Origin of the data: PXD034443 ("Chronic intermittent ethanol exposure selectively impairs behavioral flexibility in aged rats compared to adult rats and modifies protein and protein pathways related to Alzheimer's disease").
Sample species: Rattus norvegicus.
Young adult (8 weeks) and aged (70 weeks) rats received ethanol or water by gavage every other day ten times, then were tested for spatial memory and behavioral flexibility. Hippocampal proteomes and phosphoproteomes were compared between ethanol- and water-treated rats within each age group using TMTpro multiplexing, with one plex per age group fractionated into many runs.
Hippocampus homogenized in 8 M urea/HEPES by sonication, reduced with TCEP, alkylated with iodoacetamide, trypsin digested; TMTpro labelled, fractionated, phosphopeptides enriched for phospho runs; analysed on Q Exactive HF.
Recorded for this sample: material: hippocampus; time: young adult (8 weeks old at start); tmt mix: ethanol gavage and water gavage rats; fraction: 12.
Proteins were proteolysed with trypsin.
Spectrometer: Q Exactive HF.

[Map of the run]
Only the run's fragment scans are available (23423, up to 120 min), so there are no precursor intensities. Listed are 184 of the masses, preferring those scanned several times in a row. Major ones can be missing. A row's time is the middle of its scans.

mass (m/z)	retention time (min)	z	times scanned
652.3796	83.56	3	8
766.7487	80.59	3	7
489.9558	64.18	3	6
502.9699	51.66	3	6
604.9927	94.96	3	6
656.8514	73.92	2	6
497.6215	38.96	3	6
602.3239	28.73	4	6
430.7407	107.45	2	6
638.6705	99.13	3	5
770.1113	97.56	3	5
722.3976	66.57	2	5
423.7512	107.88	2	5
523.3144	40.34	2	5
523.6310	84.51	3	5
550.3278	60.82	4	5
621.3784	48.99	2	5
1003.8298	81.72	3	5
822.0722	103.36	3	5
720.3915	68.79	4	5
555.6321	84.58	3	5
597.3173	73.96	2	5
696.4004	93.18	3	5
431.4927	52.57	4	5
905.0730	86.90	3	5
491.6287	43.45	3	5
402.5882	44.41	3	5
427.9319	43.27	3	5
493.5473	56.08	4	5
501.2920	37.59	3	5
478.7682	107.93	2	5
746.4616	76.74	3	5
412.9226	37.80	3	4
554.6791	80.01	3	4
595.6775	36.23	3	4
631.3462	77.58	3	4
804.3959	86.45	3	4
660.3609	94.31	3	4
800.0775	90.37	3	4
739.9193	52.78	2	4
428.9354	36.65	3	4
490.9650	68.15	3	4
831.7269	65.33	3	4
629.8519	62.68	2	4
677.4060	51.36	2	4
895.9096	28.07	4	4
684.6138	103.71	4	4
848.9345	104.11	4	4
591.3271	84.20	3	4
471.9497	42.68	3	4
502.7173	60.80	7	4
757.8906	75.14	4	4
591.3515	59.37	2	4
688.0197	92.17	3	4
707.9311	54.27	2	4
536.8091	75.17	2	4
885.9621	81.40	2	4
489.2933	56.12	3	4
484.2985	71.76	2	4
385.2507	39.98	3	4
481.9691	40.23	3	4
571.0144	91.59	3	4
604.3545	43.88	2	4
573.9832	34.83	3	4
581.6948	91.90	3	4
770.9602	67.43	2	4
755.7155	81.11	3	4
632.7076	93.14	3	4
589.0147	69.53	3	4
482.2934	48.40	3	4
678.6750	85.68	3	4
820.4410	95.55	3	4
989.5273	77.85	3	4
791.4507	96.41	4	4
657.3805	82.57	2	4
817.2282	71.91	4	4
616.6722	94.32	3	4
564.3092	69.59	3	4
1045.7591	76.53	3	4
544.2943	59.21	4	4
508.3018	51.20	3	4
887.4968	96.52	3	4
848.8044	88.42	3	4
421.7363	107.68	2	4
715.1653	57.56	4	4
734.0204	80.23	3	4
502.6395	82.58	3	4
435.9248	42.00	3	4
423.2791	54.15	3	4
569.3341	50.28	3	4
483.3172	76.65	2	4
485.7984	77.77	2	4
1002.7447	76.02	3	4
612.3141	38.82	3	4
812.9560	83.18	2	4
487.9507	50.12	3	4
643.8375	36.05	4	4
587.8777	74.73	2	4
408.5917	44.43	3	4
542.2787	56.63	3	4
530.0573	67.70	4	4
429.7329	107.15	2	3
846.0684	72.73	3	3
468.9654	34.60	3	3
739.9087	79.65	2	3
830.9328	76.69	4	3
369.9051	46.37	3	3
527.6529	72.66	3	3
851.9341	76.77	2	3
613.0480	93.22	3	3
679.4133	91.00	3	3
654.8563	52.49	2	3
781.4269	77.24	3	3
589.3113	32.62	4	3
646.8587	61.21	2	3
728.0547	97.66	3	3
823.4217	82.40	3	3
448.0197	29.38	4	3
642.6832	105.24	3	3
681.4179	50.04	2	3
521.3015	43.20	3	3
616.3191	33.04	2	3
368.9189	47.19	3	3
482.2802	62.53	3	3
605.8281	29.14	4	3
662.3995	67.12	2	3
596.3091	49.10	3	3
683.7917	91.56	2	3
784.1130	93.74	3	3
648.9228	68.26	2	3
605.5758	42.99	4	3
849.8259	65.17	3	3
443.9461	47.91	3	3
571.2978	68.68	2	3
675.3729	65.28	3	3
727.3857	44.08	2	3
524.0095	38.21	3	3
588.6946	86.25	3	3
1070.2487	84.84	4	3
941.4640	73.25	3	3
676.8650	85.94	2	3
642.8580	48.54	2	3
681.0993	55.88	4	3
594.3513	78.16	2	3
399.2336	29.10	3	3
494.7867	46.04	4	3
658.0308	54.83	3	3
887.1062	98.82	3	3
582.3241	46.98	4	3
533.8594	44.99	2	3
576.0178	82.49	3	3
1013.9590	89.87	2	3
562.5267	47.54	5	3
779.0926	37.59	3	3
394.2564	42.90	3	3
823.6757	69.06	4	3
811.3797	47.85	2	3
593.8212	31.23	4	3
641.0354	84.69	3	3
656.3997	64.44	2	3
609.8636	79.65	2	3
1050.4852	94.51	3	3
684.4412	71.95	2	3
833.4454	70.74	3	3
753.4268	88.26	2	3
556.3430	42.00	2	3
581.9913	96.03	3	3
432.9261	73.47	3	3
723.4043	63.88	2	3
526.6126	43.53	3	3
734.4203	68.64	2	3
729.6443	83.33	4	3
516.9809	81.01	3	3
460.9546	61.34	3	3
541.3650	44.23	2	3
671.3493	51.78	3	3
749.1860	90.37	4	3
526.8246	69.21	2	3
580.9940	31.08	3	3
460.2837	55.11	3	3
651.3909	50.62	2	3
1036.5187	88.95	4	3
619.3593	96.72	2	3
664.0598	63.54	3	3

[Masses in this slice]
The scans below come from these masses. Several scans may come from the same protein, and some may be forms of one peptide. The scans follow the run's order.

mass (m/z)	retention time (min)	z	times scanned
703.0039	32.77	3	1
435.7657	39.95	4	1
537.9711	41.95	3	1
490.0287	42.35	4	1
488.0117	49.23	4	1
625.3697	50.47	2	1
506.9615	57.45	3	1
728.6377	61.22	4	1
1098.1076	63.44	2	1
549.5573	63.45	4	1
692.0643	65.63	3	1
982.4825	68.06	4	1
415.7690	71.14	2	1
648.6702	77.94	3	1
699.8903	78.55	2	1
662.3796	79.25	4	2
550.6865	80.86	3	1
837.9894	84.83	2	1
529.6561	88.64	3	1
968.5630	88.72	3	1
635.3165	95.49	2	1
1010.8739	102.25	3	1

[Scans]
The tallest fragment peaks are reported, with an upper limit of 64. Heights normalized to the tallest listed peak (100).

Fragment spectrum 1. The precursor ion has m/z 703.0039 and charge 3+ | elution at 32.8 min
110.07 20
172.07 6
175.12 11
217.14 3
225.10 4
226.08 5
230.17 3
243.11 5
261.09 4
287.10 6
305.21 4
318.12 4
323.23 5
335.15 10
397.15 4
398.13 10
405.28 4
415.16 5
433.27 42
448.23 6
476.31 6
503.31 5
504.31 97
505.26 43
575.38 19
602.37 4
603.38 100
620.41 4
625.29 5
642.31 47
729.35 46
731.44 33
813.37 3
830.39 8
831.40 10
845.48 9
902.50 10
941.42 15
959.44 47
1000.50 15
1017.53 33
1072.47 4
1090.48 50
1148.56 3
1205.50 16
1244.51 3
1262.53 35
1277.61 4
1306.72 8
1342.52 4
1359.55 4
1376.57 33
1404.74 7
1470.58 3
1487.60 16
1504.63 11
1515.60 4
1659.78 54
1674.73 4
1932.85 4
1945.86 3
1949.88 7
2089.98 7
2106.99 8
Call: [TMTpro]-QAVQNGDMETSHGIC[Carbamidomethyl]R
Certainty: 0.99
Could also be: n/a
Ions assigned: 110.07 = Imm-H; 172.07 = internal-NG; 175.12 = y1; 225.10 = internal-SH; 243.11 = internal-QN; 261.09 = internal-ME; 287.10 = internal-NGD; 305.21 = intact tag; 318.12 = y2-NH3; 335.15 = y2; 405.28 = a1; 415.16 = internal-QNGD; 433.27 = b1; 448.23 = y3; 476.31 = a2; 504.31 = b2; 505.26 = y4; 575.38 = a3; 603.38 = b3; 625.29 = y5-NH3; 642.31 = y5; 729.35 = y6; 731.44 = b4; 813.37 = y7-NH3; 830.39 = y7; 845.48 = b5; 902.50 = b6; 941.42 = y8-H2O; 959.44 = y8; 1000.50 = b7-NH3; 1017.53 = b7; 1072.47 = y9-H2O; 1090.48 = y9; 1148.56 = b8; 1205.50 = y10; 1244.51 = y11-H2O; 1262.53 = y11; 1277.61 = b9; 1359.55 = y12-NH3; 1376.57 = y12; 1487.60 = y13-NH3; 1504.63 = y13; 1659.78 = b13; 1674.73 = y15; 2106.99 = precursor

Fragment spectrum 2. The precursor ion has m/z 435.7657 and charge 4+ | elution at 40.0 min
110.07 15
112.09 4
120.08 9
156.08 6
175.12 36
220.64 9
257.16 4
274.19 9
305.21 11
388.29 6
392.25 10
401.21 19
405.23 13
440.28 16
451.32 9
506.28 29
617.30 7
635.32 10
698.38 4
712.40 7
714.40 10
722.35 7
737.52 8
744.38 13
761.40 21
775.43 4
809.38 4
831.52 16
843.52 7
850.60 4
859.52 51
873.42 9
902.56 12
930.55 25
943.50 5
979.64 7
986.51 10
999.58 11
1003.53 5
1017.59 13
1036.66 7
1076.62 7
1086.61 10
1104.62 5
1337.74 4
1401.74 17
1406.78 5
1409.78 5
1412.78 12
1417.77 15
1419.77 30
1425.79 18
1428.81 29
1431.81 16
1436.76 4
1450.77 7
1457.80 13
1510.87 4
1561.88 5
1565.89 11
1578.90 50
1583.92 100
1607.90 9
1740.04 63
Call: [TMTpro]-K[TMTpro]LEGFRPER
Certainty: 0.99
Could also be: n/a
Ions assigned: 112.09 = Imm-R-NH3; 120.08 = Imm-F; 175.12 = y1; 305.21 = intact tag; 401.21 = y3; 737.52 = b1; 744.38 = y6-NH3; 761.40 = y6; 850.60 = b2; 873.42 = y7-NH3; 979.64 = b3; 986.51 = y8-NH3; 1003.53 = y8; 1036.66 = b4; 1740.04 = precursor

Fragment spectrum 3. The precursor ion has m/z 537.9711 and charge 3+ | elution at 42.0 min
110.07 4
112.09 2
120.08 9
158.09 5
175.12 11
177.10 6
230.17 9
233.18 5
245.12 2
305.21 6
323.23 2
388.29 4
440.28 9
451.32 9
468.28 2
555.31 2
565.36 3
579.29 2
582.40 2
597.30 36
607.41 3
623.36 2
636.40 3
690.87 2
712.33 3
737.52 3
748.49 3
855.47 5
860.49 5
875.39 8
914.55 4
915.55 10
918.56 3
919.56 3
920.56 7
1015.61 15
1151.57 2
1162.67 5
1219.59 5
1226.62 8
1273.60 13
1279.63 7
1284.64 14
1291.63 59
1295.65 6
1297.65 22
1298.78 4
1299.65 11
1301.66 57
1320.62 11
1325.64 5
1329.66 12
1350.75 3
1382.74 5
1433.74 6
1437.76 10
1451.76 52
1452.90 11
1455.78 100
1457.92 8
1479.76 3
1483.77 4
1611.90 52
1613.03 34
Call: [TMTpro]-K[TMTpro]YDFTSSR
Certainty: 0.99
Could also be: n/a
Ions assigned: 112.09 = Imm-R-NH3; 120.08 = Imm-F; 158.09 = y1-NH3; 175.12 = y1; 245.12 = y2-NH3; 305.21 = intact tag; 579.29 = y5-H2O; 597.30 = y5; 623.36 = b5-H2O^2; 712.33 = y6; 737.52 = b1; 875.39 = y7; 1015.61 = b3; 1162.67 = b4; 1350.75 = b6; 1611.90 = precursor

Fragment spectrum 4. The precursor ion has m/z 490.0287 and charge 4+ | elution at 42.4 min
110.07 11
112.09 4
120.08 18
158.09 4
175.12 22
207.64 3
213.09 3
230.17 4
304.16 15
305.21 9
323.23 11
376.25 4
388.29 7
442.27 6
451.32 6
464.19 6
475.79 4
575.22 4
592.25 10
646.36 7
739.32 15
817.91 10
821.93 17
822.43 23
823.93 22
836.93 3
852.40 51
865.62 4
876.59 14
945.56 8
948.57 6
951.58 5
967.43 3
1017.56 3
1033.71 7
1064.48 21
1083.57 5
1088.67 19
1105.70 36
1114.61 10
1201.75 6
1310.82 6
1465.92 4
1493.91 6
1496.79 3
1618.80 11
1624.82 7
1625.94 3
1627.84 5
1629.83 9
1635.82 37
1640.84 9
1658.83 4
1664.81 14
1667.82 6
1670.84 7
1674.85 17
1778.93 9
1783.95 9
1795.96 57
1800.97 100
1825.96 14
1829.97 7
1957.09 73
Call: [TMTpro]-RK[TMTpro]PDLFQC[Carbamidomethyl]ER
Certainty: 0.99
Could also be: n/a
Ions assigned: 112.09 = Imm-R-NH3; 120.08 = Imm-F; 158.09 = y1-NH3; 175.12 = y1; 304.16 = y2; 305.21 = intact tag; 464.19 = y3; 575.22 = y4-NH3; 592.25 = y4; 739.32 = y5; 852.40 = y6; 865.62 = a2; 876.59 = b2-NH3; 967.43 = y7; 1064.48 = y8; 1088.67 = b4-NH3; 1105.70 = b4; 1201.75 = b5-NH3; 1493.91 = b7; 1496.79 = y9; 1957.09 = precursor

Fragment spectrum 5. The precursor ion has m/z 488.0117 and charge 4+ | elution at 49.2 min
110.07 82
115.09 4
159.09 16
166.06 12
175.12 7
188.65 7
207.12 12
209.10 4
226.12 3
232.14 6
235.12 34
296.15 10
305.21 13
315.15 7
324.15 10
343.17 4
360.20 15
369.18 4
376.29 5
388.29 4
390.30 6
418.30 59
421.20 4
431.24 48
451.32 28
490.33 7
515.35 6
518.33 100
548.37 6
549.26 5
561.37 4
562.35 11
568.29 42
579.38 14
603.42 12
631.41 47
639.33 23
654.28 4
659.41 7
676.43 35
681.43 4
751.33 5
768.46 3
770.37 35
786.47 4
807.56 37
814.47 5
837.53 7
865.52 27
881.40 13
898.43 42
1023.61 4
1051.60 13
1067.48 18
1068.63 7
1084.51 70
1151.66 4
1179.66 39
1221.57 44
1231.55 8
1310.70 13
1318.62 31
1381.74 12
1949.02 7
Call: [TMTpro]-VNIPHWQMAHAQGR
Certainty: 0.99
Could also be: n/a
Ions assigned: 110.07 = Imm-H; 159.09 = Imm-W; 175.12 = y1; 207.12 = internal-PH-CO; 209.10 = internal-AH; 232.14 = y2; 235.12 = internal-PH; 296.15 = internal-HW-CO; 305.21 = intact tag; 315.15 = internal-WQ; 324.15 = internal-HW; 343.17 = y3-NH3; 360.20 = y3; 376.29 = a1; 421.20 = internal-PHW; 431.24 = y4; 490.33 = a2; 518.33 = b2; 549.26 = internal-PHWQ; 568.29 = y5; 603.42 = a3; 631.41 = b3; 639.33 = y6; 751.33 = internal-PHWQMA; 770.37 = y7; 837.53 = a5; 865.52 = b5; 881.40 = y8-NH3; 898.43 = y8; 1023.61 = a6; 1051.60 = b6; 1067.48 = y9-NH3; 1084.51 = y9; 1151.66 = a7; 1179.66 = b7; 1221.57 = y10; 1310.70 = b8; 1318.62 = y11; 1381.74 = b9; 1949.02 = precursor

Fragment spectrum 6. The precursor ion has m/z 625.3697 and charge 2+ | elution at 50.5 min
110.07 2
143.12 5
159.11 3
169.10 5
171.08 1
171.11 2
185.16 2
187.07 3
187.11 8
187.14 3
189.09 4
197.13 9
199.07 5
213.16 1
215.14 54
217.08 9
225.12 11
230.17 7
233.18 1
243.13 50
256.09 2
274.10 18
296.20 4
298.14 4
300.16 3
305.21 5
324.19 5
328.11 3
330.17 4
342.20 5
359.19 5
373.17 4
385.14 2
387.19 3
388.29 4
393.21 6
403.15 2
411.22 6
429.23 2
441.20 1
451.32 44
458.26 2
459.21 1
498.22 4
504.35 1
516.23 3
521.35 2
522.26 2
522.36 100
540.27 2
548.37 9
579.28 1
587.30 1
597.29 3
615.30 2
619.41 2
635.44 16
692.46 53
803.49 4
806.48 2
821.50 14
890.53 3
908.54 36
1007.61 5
Call: ELVSEGIAK[TMTpro]
Certainty: 0.99
Could also be: n/a
Ions assigned: 143.12 = internal-GI-CO; 159.11 = internal-VS-CO; 169.10 = internal-VS-H2O; 171.11 = internal-GI; 185.16 = internal-LV-CO; 187.07 = internal-EG; 187.11 = internal-VS; 189.09 = internal-SE-CO; 199.07 = internal-SE-H2O; 213.16 = internal-LV; 215.14 = a2; 217.08 = internal-SE; 225.12 = b2-H2O; 243.13 = b2; 256.09 = internal-SEG-H2O; 274.10 = internal-SEG; 300.16 = internal-EGI; 305.21 = intact tag; 324.19 = b3-H2O; 342.20 = b3; 373.17 = internal-VSEG; 387.19 = internal-SEGI; 411.22 = b4-H2O; 429.23 = b4; 451.32 = y1; 504.35 = y2-H2O; 522.36 = y2; 540.27 = b5-H2O; 587.30 = a6; 597.29 = b6-H2O; 615.30 = b6; 635.44 = y3; 692.46 = y4; 803.49 = y5-H2O; 821.50 = y5; 890.53 = y6-H2O; 908.54 = y6; 1007.61 = y7

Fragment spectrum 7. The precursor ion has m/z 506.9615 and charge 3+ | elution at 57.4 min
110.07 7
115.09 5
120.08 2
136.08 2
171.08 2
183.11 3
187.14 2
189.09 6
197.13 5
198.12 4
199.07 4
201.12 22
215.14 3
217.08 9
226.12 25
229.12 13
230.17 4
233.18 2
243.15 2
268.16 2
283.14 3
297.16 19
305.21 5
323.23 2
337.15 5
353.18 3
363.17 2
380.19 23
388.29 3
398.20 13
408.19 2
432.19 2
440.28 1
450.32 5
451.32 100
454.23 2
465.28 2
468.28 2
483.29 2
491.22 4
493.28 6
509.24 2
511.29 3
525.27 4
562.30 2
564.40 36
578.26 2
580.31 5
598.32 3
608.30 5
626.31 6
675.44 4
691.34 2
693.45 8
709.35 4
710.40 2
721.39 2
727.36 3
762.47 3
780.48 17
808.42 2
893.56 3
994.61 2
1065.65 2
Call: VEPQATISEIK[TMTpro]
Certainty: 0.99
Could also be: n/a
Ions assigned: 187.14 = internal-TI-CO; 189.09 = internal-SE-CO; 197.13 = internal-TI-H2O; 198.12 = internal-PQ-CO; 199.07 = internal-SE-H2O; 201.12 = a2; 215.14 = internal-TI; 217.08 = internal-SE; 226.12 = internal-PQ; 229.12 = b2; 297.16 = internal-PQA; 305.21 = intact tag; 398.20 = internal-PQAT; 451.32 = y1; 454.23 = b4; 511.29 = internal-PQATI; 525.27 = b5; 564.40 = y2; 598.32 = a6; 608.30 = b6-H2O; 626.31 = b6; 675.44 = y3-H2O; 693.45 = y3; 710.40 = y10^2; 721.39 = b7-H2O; 762.47 = y4-H2O; 780.48 = y4; 808.42 = b8-H2O; 893.56 = y5; 994.61 = y6; 1065.65 = y7

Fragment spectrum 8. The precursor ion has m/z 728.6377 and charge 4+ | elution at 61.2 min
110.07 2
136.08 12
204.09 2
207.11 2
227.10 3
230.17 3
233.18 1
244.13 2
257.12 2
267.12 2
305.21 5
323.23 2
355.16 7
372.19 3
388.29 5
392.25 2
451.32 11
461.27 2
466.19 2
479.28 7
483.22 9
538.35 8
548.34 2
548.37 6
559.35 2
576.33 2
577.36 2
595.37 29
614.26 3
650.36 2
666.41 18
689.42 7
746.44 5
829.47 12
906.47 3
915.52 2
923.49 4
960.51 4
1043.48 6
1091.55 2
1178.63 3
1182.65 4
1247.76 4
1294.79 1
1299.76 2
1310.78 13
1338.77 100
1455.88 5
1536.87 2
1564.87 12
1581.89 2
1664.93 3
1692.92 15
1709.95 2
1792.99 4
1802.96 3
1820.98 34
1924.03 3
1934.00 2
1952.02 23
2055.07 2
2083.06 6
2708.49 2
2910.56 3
Call: [TMTpro]-SSPLGC[Carbamidomethyl]K[TMTpro]PEQQMMYAGSK[TMTpro]
Certainty: 0.99
Could also be: n/a
Ions assigned: 136.08 = Imm-Y; 227.10 = internal-PE; 257.12 = internal-QQ; 305.21 = intact tag; 355.16 = internal-PEQ; 392.25 = b1; 451.32 = y1; 461.27 = b2-H2O; 479.28 = b2; 483.22 = internal-PEQQ; 538.35 = y2; 548.34 = a3; 576.33 = b3; 577.36 = y3-H2O; 595.37 = y3; 614.26 = internal-PEQQM; 650.36 = internal-GC[Carbamidomethyl]K[TMTpro]; 666.41 = y4; 689.42 = b4; 746.44 = b5; 829.47 = y5; 906.47 = b6; 960.51 = y6; 1091.55 = y7; 1310.78 = a7; 1338.77 = b7; 1536.87 = a9; 1564.87 = b9; 1664.93 = a10; 1692.92 = b10; 1792.99 = a11; 1802.96 = b11-H2O; 1820.98 = b11; 1924.03 = a12; 1934.00 = b12-H2O; 1952.02 = b12; 2055.07 = a13; 2083.06 = b13

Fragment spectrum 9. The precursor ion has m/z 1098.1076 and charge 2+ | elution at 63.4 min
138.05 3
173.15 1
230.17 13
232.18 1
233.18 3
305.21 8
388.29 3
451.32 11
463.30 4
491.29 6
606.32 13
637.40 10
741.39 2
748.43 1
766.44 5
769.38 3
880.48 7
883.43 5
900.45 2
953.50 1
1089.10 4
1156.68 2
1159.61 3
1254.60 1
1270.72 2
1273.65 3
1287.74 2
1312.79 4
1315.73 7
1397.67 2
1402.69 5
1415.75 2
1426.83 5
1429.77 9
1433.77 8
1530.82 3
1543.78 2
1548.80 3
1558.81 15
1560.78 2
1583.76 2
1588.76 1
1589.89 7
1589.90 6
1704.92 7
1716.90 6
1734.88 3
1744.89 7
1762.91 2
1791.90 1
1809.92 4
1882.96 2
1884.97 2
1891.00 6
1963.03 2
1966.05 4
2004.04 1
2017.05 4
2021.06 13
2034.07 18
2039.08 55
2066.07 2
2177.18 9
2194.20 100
Call: [TMTpro]-WDYNK[TMTpro]NEWK[TMTpro]
Certainty: 0.99
Could also be: n/a
Ions assigned: 305.21 = intact tag; 451.32 = y1; 463.30 = a1; 491.29 = b1; 606.32 = b2; 637.40 = y2; 741.39 = a3; 748.43 = y3-H2O; 766.44 = y3; 769.38 = b3; 880.48 = y4; 883.43 = b4; 1089.10 = precursor-H2O^2; 1287.74 = a5; 1312.79 = y5; 1315.73 = b5; 1426.83 = y6; 1429.77 = b6; 1530.82 = a7; 1558.81 = b7; 1589.89 = y7; 1704.92 = y8; 1716.90 = a8; 1744.89 = b8

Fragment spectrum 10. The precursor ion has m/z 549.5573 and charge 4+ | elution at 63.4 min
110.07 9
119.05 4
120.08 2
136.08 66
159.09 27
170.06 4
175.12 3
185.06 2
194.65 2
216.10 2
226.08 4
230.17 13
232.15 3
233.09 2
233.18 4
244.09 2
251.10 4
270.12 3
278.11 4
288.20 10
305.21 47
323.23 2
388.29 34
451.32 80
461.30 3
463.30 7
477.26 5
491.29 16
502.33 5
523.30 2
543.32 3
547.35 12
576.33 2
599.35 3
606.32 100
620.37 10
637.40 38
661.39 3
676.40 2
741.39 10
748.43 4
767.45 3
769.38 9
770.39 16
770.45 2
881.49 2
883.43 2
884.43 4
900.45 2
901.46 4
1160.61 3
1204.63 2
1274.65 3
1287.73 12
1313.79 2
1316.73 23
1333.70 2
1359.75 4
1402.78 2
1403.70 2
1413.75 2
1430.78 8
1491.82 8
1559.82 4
Same neutral mass as scan 9, at another charge and at about the same time. Shared peaks include that scan's b1, b2, b3, b4, y1 and y2.
Call: [TMTpro]-WDYNK[TMTpro]NEWK[TMTpro]
Certainty: 0.99
Could also be: n/a
Ions assigned: 136.08 = Imm-Y; 159.09 = Imm-W; 216.10 = internal-NE-CO; 226.08 = internal-NE-H2O; 244.09 = internal-NE; 278.11 = internal-YN; 305.21 = intact tag; 451.32 = y1; 463.30 = a1; 491.29 = b1; 547.35 = internal-NK[TMTpro]; 606.32 = b2; 620.37 = y2-NH3; 637.40 = y2; 661.39 = internal-NK[TMTpro]N; 676.40 = internal-K[TMTpro]NE; 741.39 = a3; 748.43 = y3-H2O; 769.38 = b3; 883.43 = b4

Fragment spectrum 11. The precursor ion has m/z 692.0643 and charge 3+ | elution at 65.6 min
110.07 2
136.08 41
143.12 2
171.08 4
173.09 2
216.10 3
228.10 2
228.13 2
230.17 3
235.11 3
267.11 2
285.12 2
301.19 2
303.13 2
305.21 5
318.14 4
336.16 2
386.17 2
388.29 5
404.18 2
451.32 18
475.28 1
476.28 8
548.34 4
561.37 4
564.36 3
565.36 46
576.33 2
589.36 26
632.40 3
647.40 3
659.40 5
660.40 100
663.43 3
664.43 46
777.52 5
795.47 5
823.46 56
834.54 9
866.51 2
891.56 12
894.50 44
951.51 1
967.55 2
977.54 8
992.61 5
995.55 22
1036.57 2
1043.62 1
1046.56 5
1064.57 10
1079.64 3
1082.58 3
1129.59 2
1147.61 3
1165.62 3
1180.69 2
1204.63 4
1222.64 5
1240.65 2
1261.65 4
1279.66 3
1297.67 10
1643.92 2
Call: [TMTpro]-GNLAYATSTGGIVNK[TMTpro]
Certainty: 0.99
Could also be: n/a
Ions assigned: 136.08 = Imm-Y; 173.09 = internal-AT; 216.10 = internal-TGG; 228.13 = internal-NL; 235.11 = internal-AY; 303.13 = internal-STGG; 305.21 = intact tag; 318.14 = internal-YAT-H2O; 336.16 = internal-YAT; 451.32 = y1; 476.28 = b2; 548.34 = y2-NH3; 561.37 = a3; 565.36 = y2; 589.36 = b3; 632.40 = a4; 647.40 = y3-NH3; 660.40 = b4; 664.43 = y3; 777.52 = y4; 795.47 = a5; 823.46 = b5; 834.54 = y5; 866.51 = a6; 891.56 = y6; 894.50 = b6; 967.55 = a7; 977.54 = b7-H2O; 992.61 = y7; 995.55 = b7; 1064.57 = b8-H2O; 1079.64 = y8; 1082.58 = b8; 1165.62 = b9-H2O; 1180.69 = y9; 1222.64 = b10-H2O; 1240.65 = b10; 1279.66 = b11-H2O; 1297.67 = b11

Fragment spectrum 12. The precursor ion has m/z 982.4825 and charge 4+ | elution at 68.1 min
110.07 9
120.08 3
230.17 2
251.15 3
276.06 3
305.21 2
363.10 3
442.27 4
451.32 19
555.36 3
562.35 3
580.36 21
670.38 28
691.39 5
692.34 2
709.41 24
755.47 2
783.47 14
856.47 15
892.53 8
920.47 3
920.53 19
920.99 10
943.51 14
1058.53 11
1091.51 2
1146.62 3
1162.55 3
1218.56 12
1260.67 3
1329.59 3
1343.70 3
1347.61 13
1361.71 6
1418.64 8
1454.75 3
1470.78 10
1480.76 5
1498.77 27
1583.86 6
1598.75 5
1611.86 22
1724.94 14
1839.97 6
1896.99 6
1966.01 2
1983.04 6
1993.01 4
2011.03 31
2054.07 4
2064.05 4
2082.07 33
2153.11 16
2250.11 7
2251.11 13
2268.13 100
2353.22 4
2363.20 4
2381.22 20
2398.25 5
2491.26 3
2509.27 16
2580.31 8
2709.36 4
Call: [TMTpro]-HIDIHPENTHILDGNAADLQAEC[Carbamidomethyl]DSFEEK[TMTpro]
Certainty: 0.99
Could also be: n/a
Ions assigned: 110.07 = Imm-H; 120.08 = Imm-F; 251.15 = internal-IH; 276.06 = internal-C[Carbamidomethyl]D; 305.21 = intact tag; 363.10 = internal-C[Carbamidomethyl]DS; 442.27 = b1; 451.32 = y1; 555.36 = b2; 562.35 = y2-H2O; 580.36 = y2; 670.38 = b3; 691.39 = y3-H2O; 692.34 = internal-PENTHI; 709.41 = y3; 755.47 = a4; 783.47 = b4; 856.47 = y4; 892.53 = a5; 920.53 = b5; 943.51 = y5; 1058.53 = y6; 1146.62 = b7; 1162.55 = y28^3; 1218.56 = y7; 1260.67 = b8; 1329.59 = y8-H2O; 1343.70 = b9-H2O; 1347.61 = y8; 1361.71 = b9; 1418.64 = y9; 1470.78 = a10; 1480.76 = b10-H2O; 1498.77 = b10; 1583.86 = a11; 1611.86 = b11; 1724.94 = b12; 1839.97 = b13; 1896.99 = b14; 1983.04 = a15; 1993.01 = b15-H2O; 2011.03 = b15; 2054.07 = a16; 2064.05 = b16-H2O; 2082.07 = b16; 2153.11 = b17; 2250.11 = b18-H2O; 2251.11 = b18-NH3; 2268.13 = b18; 2353.22 = a19; 2363.20 = b19-H2O; 2381.22 = b19; 2491.26 = b20-H2O; 2509.27 = b20; 2580.31 = b21; 2709.36 = b22

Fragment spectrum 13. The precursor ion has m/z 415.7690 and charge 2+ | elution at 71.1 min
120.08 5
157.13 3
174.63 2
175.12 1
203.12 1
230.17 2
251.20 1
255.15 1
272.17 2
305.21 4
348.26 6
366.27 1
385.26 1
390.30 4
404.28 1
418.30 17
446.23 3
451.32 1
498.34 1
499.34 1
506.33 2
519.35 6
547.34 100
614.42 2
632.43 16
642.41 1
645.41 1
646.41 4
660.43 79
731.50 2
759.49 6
Call: no confident match

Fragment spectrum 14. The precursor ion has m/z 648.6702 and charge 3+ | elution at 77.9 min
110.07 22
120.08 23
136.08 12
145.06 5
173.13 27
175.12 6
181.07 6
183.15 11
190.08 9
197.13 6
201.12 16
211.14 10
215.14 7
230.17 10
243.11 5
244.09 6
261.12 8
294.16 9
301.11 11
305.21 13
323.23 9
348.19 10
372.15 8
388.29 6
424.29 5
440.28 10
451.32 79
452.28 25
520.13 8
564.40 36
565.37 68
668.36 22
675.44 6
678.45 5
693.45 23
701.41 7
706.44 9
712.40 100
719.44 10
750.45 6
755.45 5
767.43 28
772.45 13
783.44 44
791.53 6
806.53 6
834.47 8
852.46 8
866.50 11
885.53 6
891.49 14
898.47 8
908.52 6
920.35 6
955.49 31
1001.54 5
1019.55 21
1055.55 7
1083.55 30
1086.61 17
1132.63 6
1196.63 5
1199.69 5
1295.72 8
Call: TVFVC[Carbamidomethyl]DEDATLELK[TMTpro]
Certainty: 0.90
Could also be: n/a
Ions assigned: 120.08 = Imm-F; 173.13 = a2; 201.12 = b2; 305.21 = intact tag; 348.19 = b3; 451.32 = y1; 520.13 = internal-C[Carbamidomethyl]DED; 564.40 = y2; 675.44 = y3-H2O; 693.45 = y3; 806.53 = y4

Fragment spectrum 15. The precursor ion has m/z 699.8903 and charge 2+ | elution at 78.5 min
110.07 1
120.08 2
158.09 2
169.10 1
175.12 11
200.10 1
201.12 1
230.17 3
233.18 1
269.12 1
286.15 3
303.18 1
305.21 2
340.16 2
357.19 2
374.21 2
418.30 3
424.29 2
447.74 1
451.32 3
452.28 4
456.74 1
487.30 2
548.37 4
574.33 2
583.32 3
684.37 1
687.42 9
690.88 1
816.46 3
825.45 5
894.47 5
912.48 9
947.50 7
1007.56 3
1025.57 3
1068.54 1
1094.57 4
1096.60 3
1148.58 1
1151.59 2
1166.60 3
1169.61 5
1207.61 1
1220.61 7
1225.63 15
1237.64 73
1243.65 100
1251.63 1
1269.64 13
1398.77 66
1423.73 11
Call: [TMTpro]-FMELSLAQR
Certainty: 0.99
Could also be: n/a
Ions assigned: 120.08 = Imm-F; 158.09 = y1-NH3; 175.12 = y1; 286.15 = y2-NH3; 303.18 = y2; 305.21 = intact tag; 357.19 = y3-NH3; 374.21 = y3; 424.29 = a1; 452.28 = b1; 487.30 = y4; 574.33 = y5; 583.32 = b2; 684.37 = a3; 687.42 = y6; 690.88 = precursor-H2O^2; 816.46 = y7; 825.45 = b4; 894.47 = b5-H2O; 912.48 = b5; 947.50 = y8; 1007.56 = b6-H2O; 1025.57 = b6; 1096.60 = b7; 1398.77 = precursor

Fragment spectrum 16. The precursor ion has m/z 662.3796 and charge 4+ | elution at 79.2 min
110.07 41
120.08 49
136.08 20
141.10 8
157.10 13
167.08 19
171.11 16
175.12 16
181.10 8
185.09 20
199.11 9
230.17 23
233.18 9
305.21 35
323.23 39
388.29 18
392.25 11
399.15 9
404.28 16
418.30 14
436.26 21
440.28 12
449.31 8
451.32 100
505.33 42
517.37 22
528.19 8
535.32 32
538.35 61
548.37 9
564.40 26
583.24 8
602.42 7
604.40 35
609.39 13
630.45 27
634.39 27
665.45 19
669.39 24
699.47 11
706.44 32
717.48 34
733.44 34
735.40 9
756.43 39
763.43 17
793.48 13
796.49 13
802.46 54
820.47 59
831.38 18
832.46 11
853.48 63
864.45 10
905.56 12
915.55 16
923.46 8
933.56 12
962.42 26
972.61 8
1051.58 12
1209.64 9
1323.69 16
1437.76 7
Call: [TMTpro]-VLLSPSAPSGGQDQVLSPASK[TMTpro]
Certainty: 0.99
Could also be: n/a
Ions assigned: 305.21 = intact tag; 404.28 = b1; 451.32 = y1; 517.37 = b2; 538.35 = y2; 609.39 = y3; 630.45 = b3; 699.47 = b4-H2O; 706.44 = y4; 717.48 = b4; 793.48 = y5; 972.61 = b7

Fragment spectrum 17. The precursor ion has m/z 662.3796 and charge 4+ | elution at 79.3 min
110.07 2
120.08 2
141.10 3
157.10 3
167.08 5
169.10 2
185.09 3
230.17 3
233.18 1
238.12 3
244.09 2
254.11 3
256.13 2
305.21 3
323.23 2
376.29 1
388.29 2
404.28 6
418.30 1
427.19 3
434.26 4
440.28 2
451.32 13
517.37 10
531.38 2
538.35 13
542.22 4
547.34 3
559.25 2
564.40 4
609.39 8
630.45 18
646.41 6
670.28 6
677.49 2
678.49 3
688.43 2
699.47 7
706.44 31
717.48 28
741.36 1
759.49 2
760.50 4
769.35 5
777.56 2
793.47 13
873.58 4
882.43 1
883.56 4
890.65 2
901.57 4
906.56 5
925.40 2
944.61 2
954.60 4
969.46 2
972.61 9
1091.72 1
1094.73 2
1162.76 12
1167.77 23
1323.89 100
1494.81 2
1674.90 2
Same precursor as scan 16 and at about the same time. Shared peaks include scan 16's b3, b4, b7, y1, y2, y3, y4 and y5.
Call: [TMTpro]-VLLSPSAPSGGQDQVLSPASK[TMTpro]
Certainty: 0.99
Could also be: n/a
Ions assigned: 141.10 = internal-AP-CO; 157.10 = internal-SP-CO; 167.08 = internal-SP-H2O; 169.10 = internal-AP; 185.09 = internal-SP; 238.12 = internal-PSA-H2O; 244.09 = internal-QD; 256.13 = internal-PSA; 305.21 = intact tag; 376.29 = a1; 404.28 = b1; 427.19 = internal-PSGGQ; 451.32 = y1; 517.37 = b2; 538.35 = y2; 542.22 = internal-PSGGQD; 609.39 = y3; 630.45 = b3; 688.43 = y4-H2O; 699.47 = b4-H2O; 706.44 = y4; 717.48 = b4; 793.47 = y5; 883.56 = b6-H2O; 901.57 = b6; 906.56 = y6; 944.61 = a7; 954.60 = b7-H2O; 972.61 = b7; 1674.90 = y14

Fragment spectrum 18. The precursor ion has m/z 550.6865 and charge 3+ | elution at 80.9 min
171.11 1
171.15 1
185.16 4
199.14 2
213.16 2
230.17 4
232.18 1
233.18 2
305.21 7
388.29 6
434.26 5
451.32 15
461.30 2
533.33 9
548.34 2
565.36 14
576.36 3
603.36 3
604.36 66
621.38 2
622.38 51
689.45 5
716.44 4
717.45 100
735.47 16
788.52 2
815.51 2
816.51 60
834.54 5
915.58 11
Call: [TMTpro]-EVAIVVLGNK[TMTpro]
Certainty: 0.99
Could also be: n/a
Ions assigned: 171.11 = internal-VA; 171.15 = internal-VV-CO; 185.16 = internal-IV-CO; 199.14 = internal-VV; 213.16 = internal-IV; 305.21 = intact tag; 434.26 = b1; 451.32 = y1; 533.33 = b2; 548.34 = y2-NH3; 565.36 = y2; 576.36 = a3; 604.36 = b3; 622.38 = y3; 689.45 = a4; 717.45 = b4; 735.47 = y4; 788.52 = a5; 816.51 = b5; 834.54 = y5; 915.58 = b6

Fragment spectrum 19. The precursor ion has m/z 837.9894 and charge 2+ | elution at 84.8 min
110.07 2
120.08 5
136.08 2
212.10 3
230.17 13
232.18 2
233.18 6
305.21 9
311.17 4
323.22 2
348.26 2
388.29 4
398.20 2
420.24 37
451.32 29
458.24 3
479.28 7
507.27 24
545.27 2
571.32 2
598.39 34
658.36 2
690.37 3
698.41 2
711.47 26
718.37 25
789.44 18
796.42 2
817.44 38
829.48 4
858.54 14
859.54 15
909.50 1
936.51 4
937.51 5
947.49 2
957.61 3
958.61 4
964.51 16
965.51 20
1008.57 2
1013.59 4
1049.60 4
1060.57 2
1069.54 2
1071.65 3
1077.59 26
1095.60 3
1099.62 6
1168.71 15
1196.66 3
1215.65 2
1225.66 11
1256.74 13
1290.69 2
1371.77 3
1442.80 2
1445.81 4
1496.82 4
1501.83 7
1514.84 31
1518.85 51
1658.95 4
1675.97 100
Call: [TMTpro]-DSPNVFLFK[TMTpro]
Certainty: 0.99
Could also be: n/a
Ions assigned: 120.08 = Imm-F; 212.10 = internal-PN; 305.21 = intact tag; 311.17 = internal-PNV; 398.20 = internal-SPNV; 420.24 = b1; 451.32 = y1; 458.24 = internal-PNVF; 479.28 = a2; 507.27 = b2; 571.32 = internal-PNVFL; 598.39 = y2; 690.37 = a4; 711.47 = y3; 718.37 = b4; 789.44 = a5; 817.44 = b5; 858.54 = y4; 859.54 = y4 13C; 936.51 = a6; 947.49 = b6-NH3; 957.61 = y5; 964.51 = b6; 965.51 = b6 13C; 1049.60 = a7; 1060.57 = b7-NH3; 1071.65 = y6; 1077.59 = b7; 1168.71 = y7

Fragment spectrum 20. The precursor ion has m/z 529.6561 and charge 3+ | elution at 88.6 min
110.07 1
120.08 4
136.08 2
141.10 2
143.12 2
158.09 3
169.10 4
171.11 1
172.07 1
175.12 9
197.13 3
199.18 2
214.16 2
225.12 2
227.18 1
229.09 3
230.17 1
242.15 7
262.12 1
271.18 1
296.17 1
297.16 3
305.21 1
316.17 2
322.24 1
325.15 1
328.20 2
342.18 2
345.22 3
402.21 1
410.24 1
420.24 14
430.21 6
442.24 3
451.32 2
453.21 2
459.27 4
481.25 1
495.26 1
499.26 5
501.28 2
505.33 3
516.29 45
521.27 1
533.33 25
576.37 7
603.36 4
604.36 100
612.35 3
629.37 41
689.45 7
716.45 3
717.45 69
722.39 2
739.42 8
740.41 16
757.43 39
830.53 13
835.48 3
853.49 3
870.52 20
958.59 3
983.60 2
Call: [TMTpro]-DLAILQLGNGIR
Certainty: 0.99
Could also be: n/a
Ions assigned: 143.12 = internal-LG-CO; 158.09 = y1-NH3; 171.11 = internal-LG; 172.07 = internal-GN; 175.12 = y1; 199.18 = internal-IL-CO; 214.16 = internal-LQ-CO; 227.18 = internal-IL; 229.09 = internal-GNG; 242.15 = internal-LQ; 271.18 = y2-NH3; 305.21 = intact tag; 328.20 = y3-NH3; 342.18 = internal-LGNG; 345.22 = y3; 420.24 = b1; 442.24 = y4-NH3; 459.27 = y4; 499.26 = y5-NH3; 505.33 = a2; 516.29 = y5; 533.33 = b2; 576.37 = a3; 604.36 = b3; 612.35 = y6-NH3; 629.37 = y6; 689.45 = a4; 717.45 = b4; 740.41 = y7-NH3; 757.43 = y7; 830.53 = b5; 853.49 = y8-NH3; 870.52 = y8; 958.59 = b6; 983.60 = y9

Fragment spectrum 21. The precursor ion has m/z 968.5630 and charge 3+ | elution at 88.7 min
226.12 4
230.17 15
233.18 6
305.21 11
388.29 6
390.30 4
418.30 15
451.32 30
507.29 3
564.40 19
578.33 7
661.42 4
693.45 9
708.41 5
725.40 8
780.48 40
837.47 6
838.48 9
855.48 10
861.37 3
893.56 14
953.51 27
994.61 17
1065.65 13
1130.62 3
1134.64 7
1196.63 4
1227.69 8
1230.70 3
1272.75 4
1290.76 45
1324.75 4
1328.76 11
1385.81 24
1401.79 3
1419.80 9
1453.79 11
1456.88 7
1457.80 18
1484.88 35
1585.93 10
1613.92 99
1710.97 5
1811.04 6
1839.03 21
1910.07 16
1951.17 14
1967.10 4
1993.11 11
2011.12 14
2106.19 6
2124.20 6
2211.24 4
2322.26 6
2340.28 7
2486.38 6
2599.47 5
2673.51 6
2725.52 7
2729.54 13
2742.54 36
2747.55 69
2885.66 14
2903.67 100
Against scan 7, the neutral mass is about 1384.80 Da heavier. Recurring here: that scan's y1, y2, y3, y4, y5, y6 and y7. Shifted by that mass: that scan's b2 to 1613.92 (b8 here), b4 to 1839.03 (b10 here), b5 to 1910.07 (b11 here), b6 to 2011.12 (b12 here).
Call: [TMTpro]-LC[Carbamidomethyl]FLDK[TMTpro]VEPQATISEIK[TMTpro]
Certainty: 0.99
Could also be: n/a
Ions assigned: 226.12 = internal-PQ; 305.21 = intact tag; 390.30 = a1; 418.30 = b1; 451.32 = y1; 564.40 = y2; 578.33 = b2; 661.42 = internal-LDK[TMTpro]; 693.45 = y3; 725.40 = b3; 780.48 = y4; 838.48 = b4; 893.56 = y5; 953.51 = b5; 994.61 = y6; 1065.65 = y7; 1272.75 = y9-H2O; 1290.76 = y9; 1385.81 = b6; 1401.79 = y10-H2O; 1419.80 = y10; 1456.88 = a7; 1484.88 = b7; 1585.93 = a8; 1613.92 = b8; 1710.97 = b9; 1811.04 = a10; 1839.03 = b10; 1910.07 = b11; 1951.17 = y12; 1993.11 = b12-H2O; 2011.12 = b12; 2106.19 = b13-H2O; 2124.20 = b13; 2211.24 = b14; 2322.26 = b15-H2O; 2340.28 = b15; 2486.38 = y16; 2903.67 = precursor

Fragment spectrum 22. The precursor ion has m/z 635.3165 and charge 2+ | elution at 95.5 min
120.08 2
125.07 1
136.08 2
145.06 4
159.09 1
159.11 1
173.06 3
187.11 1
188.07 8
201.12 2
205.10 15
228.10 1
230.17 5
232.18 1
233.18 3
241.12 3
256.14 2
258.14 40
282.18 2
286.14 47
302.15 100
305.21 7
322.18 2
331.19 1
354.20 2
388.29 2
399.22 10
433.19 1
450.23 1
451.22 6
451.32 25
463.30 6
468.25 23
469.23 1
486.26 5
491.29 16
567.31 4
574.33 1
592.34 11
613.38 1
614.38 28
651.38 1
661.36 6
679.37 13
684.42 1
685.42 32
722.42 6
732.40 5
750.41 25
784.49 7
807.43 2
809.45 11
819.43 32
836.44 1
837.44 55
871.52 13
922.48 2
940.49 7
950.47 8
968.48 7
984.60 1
Call: [TMTpro]-WTSASMPW
Certainty: 0.99
Could also be: n/a
Ions assigned: 159.09 = Imm-W; 205.10 = y1; 302.15 = y2; 305.21 = intact tag; 433.19 = y3; 463.30 = a1; 491.29 = b1; 574.33 = b2-H2O; 592.34 = b2; 651.38 = a3; 661.36 = b3-H2O; 679.37 = b3; 722.42 = a4; 732.40 = b4-H2O; 750.41 = b4; 809.45 = a5; 819.43 = b5-H2O; 837.44 = b5; 940.49 = a6; 950.47 = b6-H2O; 968.48 = b6

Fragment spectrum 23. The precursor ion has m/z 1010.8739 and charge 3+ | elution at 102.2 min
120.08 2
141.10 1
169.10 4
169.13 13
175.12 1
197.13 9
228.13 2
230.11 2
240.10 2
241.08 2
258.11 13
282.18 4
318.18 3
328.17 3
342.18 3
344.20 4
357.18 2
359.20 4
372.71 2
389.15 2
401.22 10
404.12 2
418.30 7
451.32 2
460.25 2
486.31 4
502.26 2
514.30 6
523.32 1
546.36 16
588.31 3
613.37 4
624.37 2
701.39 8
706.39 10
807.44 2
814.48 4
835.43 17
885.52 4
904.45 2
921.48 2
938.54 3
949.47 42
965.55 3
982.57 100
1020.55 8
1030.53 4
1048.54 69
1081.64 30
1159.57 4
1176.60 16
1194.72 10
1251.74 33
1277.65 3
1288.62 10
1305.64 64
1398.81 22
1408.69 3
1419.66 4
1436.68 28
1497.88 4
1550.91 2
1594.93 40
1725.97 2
Call: [TMTpro]-LQC[Carbamidomethyl]ENVQEMPVFGIVPAIIQTPSR
Certainty: 0.99
Could also be: n/a
Ions assigned: 120.08 = Imm-F; 141.10 = internal-PA-CO; 169.10 = internal-PA; 169.13 = internal-PV-CO; 175.12 = y1; 197.13 = internal-PV; 228.13 = internal-VQ; 230.11 = internal-QT; 240.10 = internal-QE-H2O; 258.11 = internal-QE; 282.18 = internal-PAI; 318.18 = internal-FGI; 328.17 = internal-MPV; 342.18 = y3-NH3; 344.20 = internal-PVF; 357.18 = internal-VQE; 359.20 = y3; 389.15 = internal-QEM; 401.22 = internal-PVFG; 404.12 = internal-C[Carbamidomethyl]EN; 418.30 = b1; 460.25 = y4; 514.30 = internal-PVFGI; 523.32 = internal-PAIIQ; 546.36 = b2; 588.31 = y5; 613.37 = internal-PVFGIV; 624.37 = internal-PAIIQT; 701.39 = y6; 706.39 = b3; 807.44 = a4; 814.48 = y7; 835.43 = b4; 885.52 = y8; 921.48 = a5; 949.47 = b5; 965.55 = y9-NH3; 982.57 = y9; 1020.55 = a6; 1030.53 = b6-H2O; 1048.54 = b6; 1081.64 = y10; 1159.57 = b7-NH3; 1176.60 = b7; 1194.72 = y11; 1251.74 = y12; 1277.65 = a8; 1288.62 = b8-NH3; 1305.64 = b8; 1398.81 = y13; 1408.69 = a9; 1419.66 = b9-NH3; 1436.68 = b9; 1497.88 = y14; 1594.93 = y15; 1725.97 = y16

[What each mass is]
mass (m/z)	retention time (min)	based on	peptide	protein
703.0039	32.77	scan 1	[TMTpro]-QAVQNGDMETSHGIC[Carbamidomethyl]R	Ipo13
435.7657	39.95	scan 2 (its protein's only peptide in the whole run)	[TMTpro]-K[TMTpro]LEGFRPER	Pald1 (rests on one peptide)
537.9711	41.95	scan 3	[TMTpro]-K[TMTpro]YDFTSSR	Tecr
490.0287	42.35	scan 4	[TMTpro]-RK[TMTpro]PDLFQC[Carbamidomethyl]ER	Ipo13
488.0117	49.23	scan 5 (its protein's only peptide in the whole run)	[TMTpro]-VNIPHWQMAHAQGR	Aifm3 (rests on one peptide)
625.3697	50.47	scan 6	ELVSEGIAK[TMTpro]	Asrgl1
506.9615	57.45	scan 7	VEPQATISEIK[TMTpro]	Tecr
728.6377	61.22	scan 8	[TMTpro]-SSPLGC[Carbamidomethyl]K[TMTpro]PEQQMMYAGSK[TMTpro]	Gmfb
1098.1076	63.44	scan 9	[TMTpro]-WDYNK[TMTpro]NEWK[TMTpro]	Cox4i1
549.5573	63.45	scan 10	[TMTpro]-WDYNK[TMTpro]NEWK[TMTpro]	Cox4i1
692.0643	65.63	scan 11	[TMTpro]-GNLAYATSTGGIVNK[TMTpro]	Asrgl1
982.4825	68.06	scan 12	[TMTpro]-HIDIHPENTHILDGNAADLQAEC[Carbamidomethyl]DSFEEK[TMTpro]	Gnpda1
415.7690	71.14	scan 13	no label	-
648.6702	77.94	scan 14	TVFVC[Carbamidomethyl]DEDATLELK[TMTpro]	Gnpda1
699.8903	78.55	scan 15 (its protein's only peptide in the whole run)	[TMTpro]-FMELSLAQR	Vbp1 (rests on one peptide)
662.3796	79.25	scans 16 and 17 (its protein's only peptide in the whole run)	[TMTpro]-VLLSPSAPSGGQDQVLSPASK[TMTpro]	Tp53bp2 (rests on one peptide)
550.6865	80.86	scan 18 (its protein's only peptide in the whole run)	[TMTpro]-EVAIVVLGNK[TMTpro]	Nkiras1 (rests on one peptide)
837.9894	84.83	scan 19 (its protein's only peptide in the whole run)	[TMTpro]-DSPNVFLFK[TMTpro]	Cnr1 (rests on one peptide)
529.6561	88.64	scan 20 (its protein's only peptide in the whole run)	[TMTpro]-DLAILQLGNGIR	Gucy1a1 (rests on one peptide)
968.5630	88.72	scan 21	[TMTpro]-LC[Carbamidomethyl]FLDK[TMTpro]VEPQATISEIK[TMTpro]	Tecr
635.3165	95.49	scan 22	[TMTpro]-WTSASMPW	Asrgl1
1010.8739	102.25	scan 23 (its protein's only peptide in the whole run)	[TMTpro]-LQC[Carbamidomethyl]ENVQEMPVFGIVPAIIQTPSR	Adam9 (rests on one peptide)

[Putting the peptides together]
- Scans 1 and 4: 2 peptides of Importin-13 (Ipo13, Q9JM04). These scans cover residues 295-310 and 803-812 of its 963 residues.
- Scans 3, 7 and 21: 3 peptides of Very-long-chain enoyl-CoA reductase (Tecr, Q64232). These scans cover residues 17-33 and 116-123 of its 308 residues.
- Scans 6, 11 and 22: 3 peptides of Isoaspartyl peptidase/L-asparaginase (Asrgl1, Q8VI04). These scans cover residues 44-52, 201-215 and 301-308 of its 333 residues.
- Scans 12 and 14: 2 peptides of Glucosamine-6-phosphate isomerase (Gnpda1, A0A8I6AB87). These scans cover residues 195-223 and 334-347 of its 388 residues.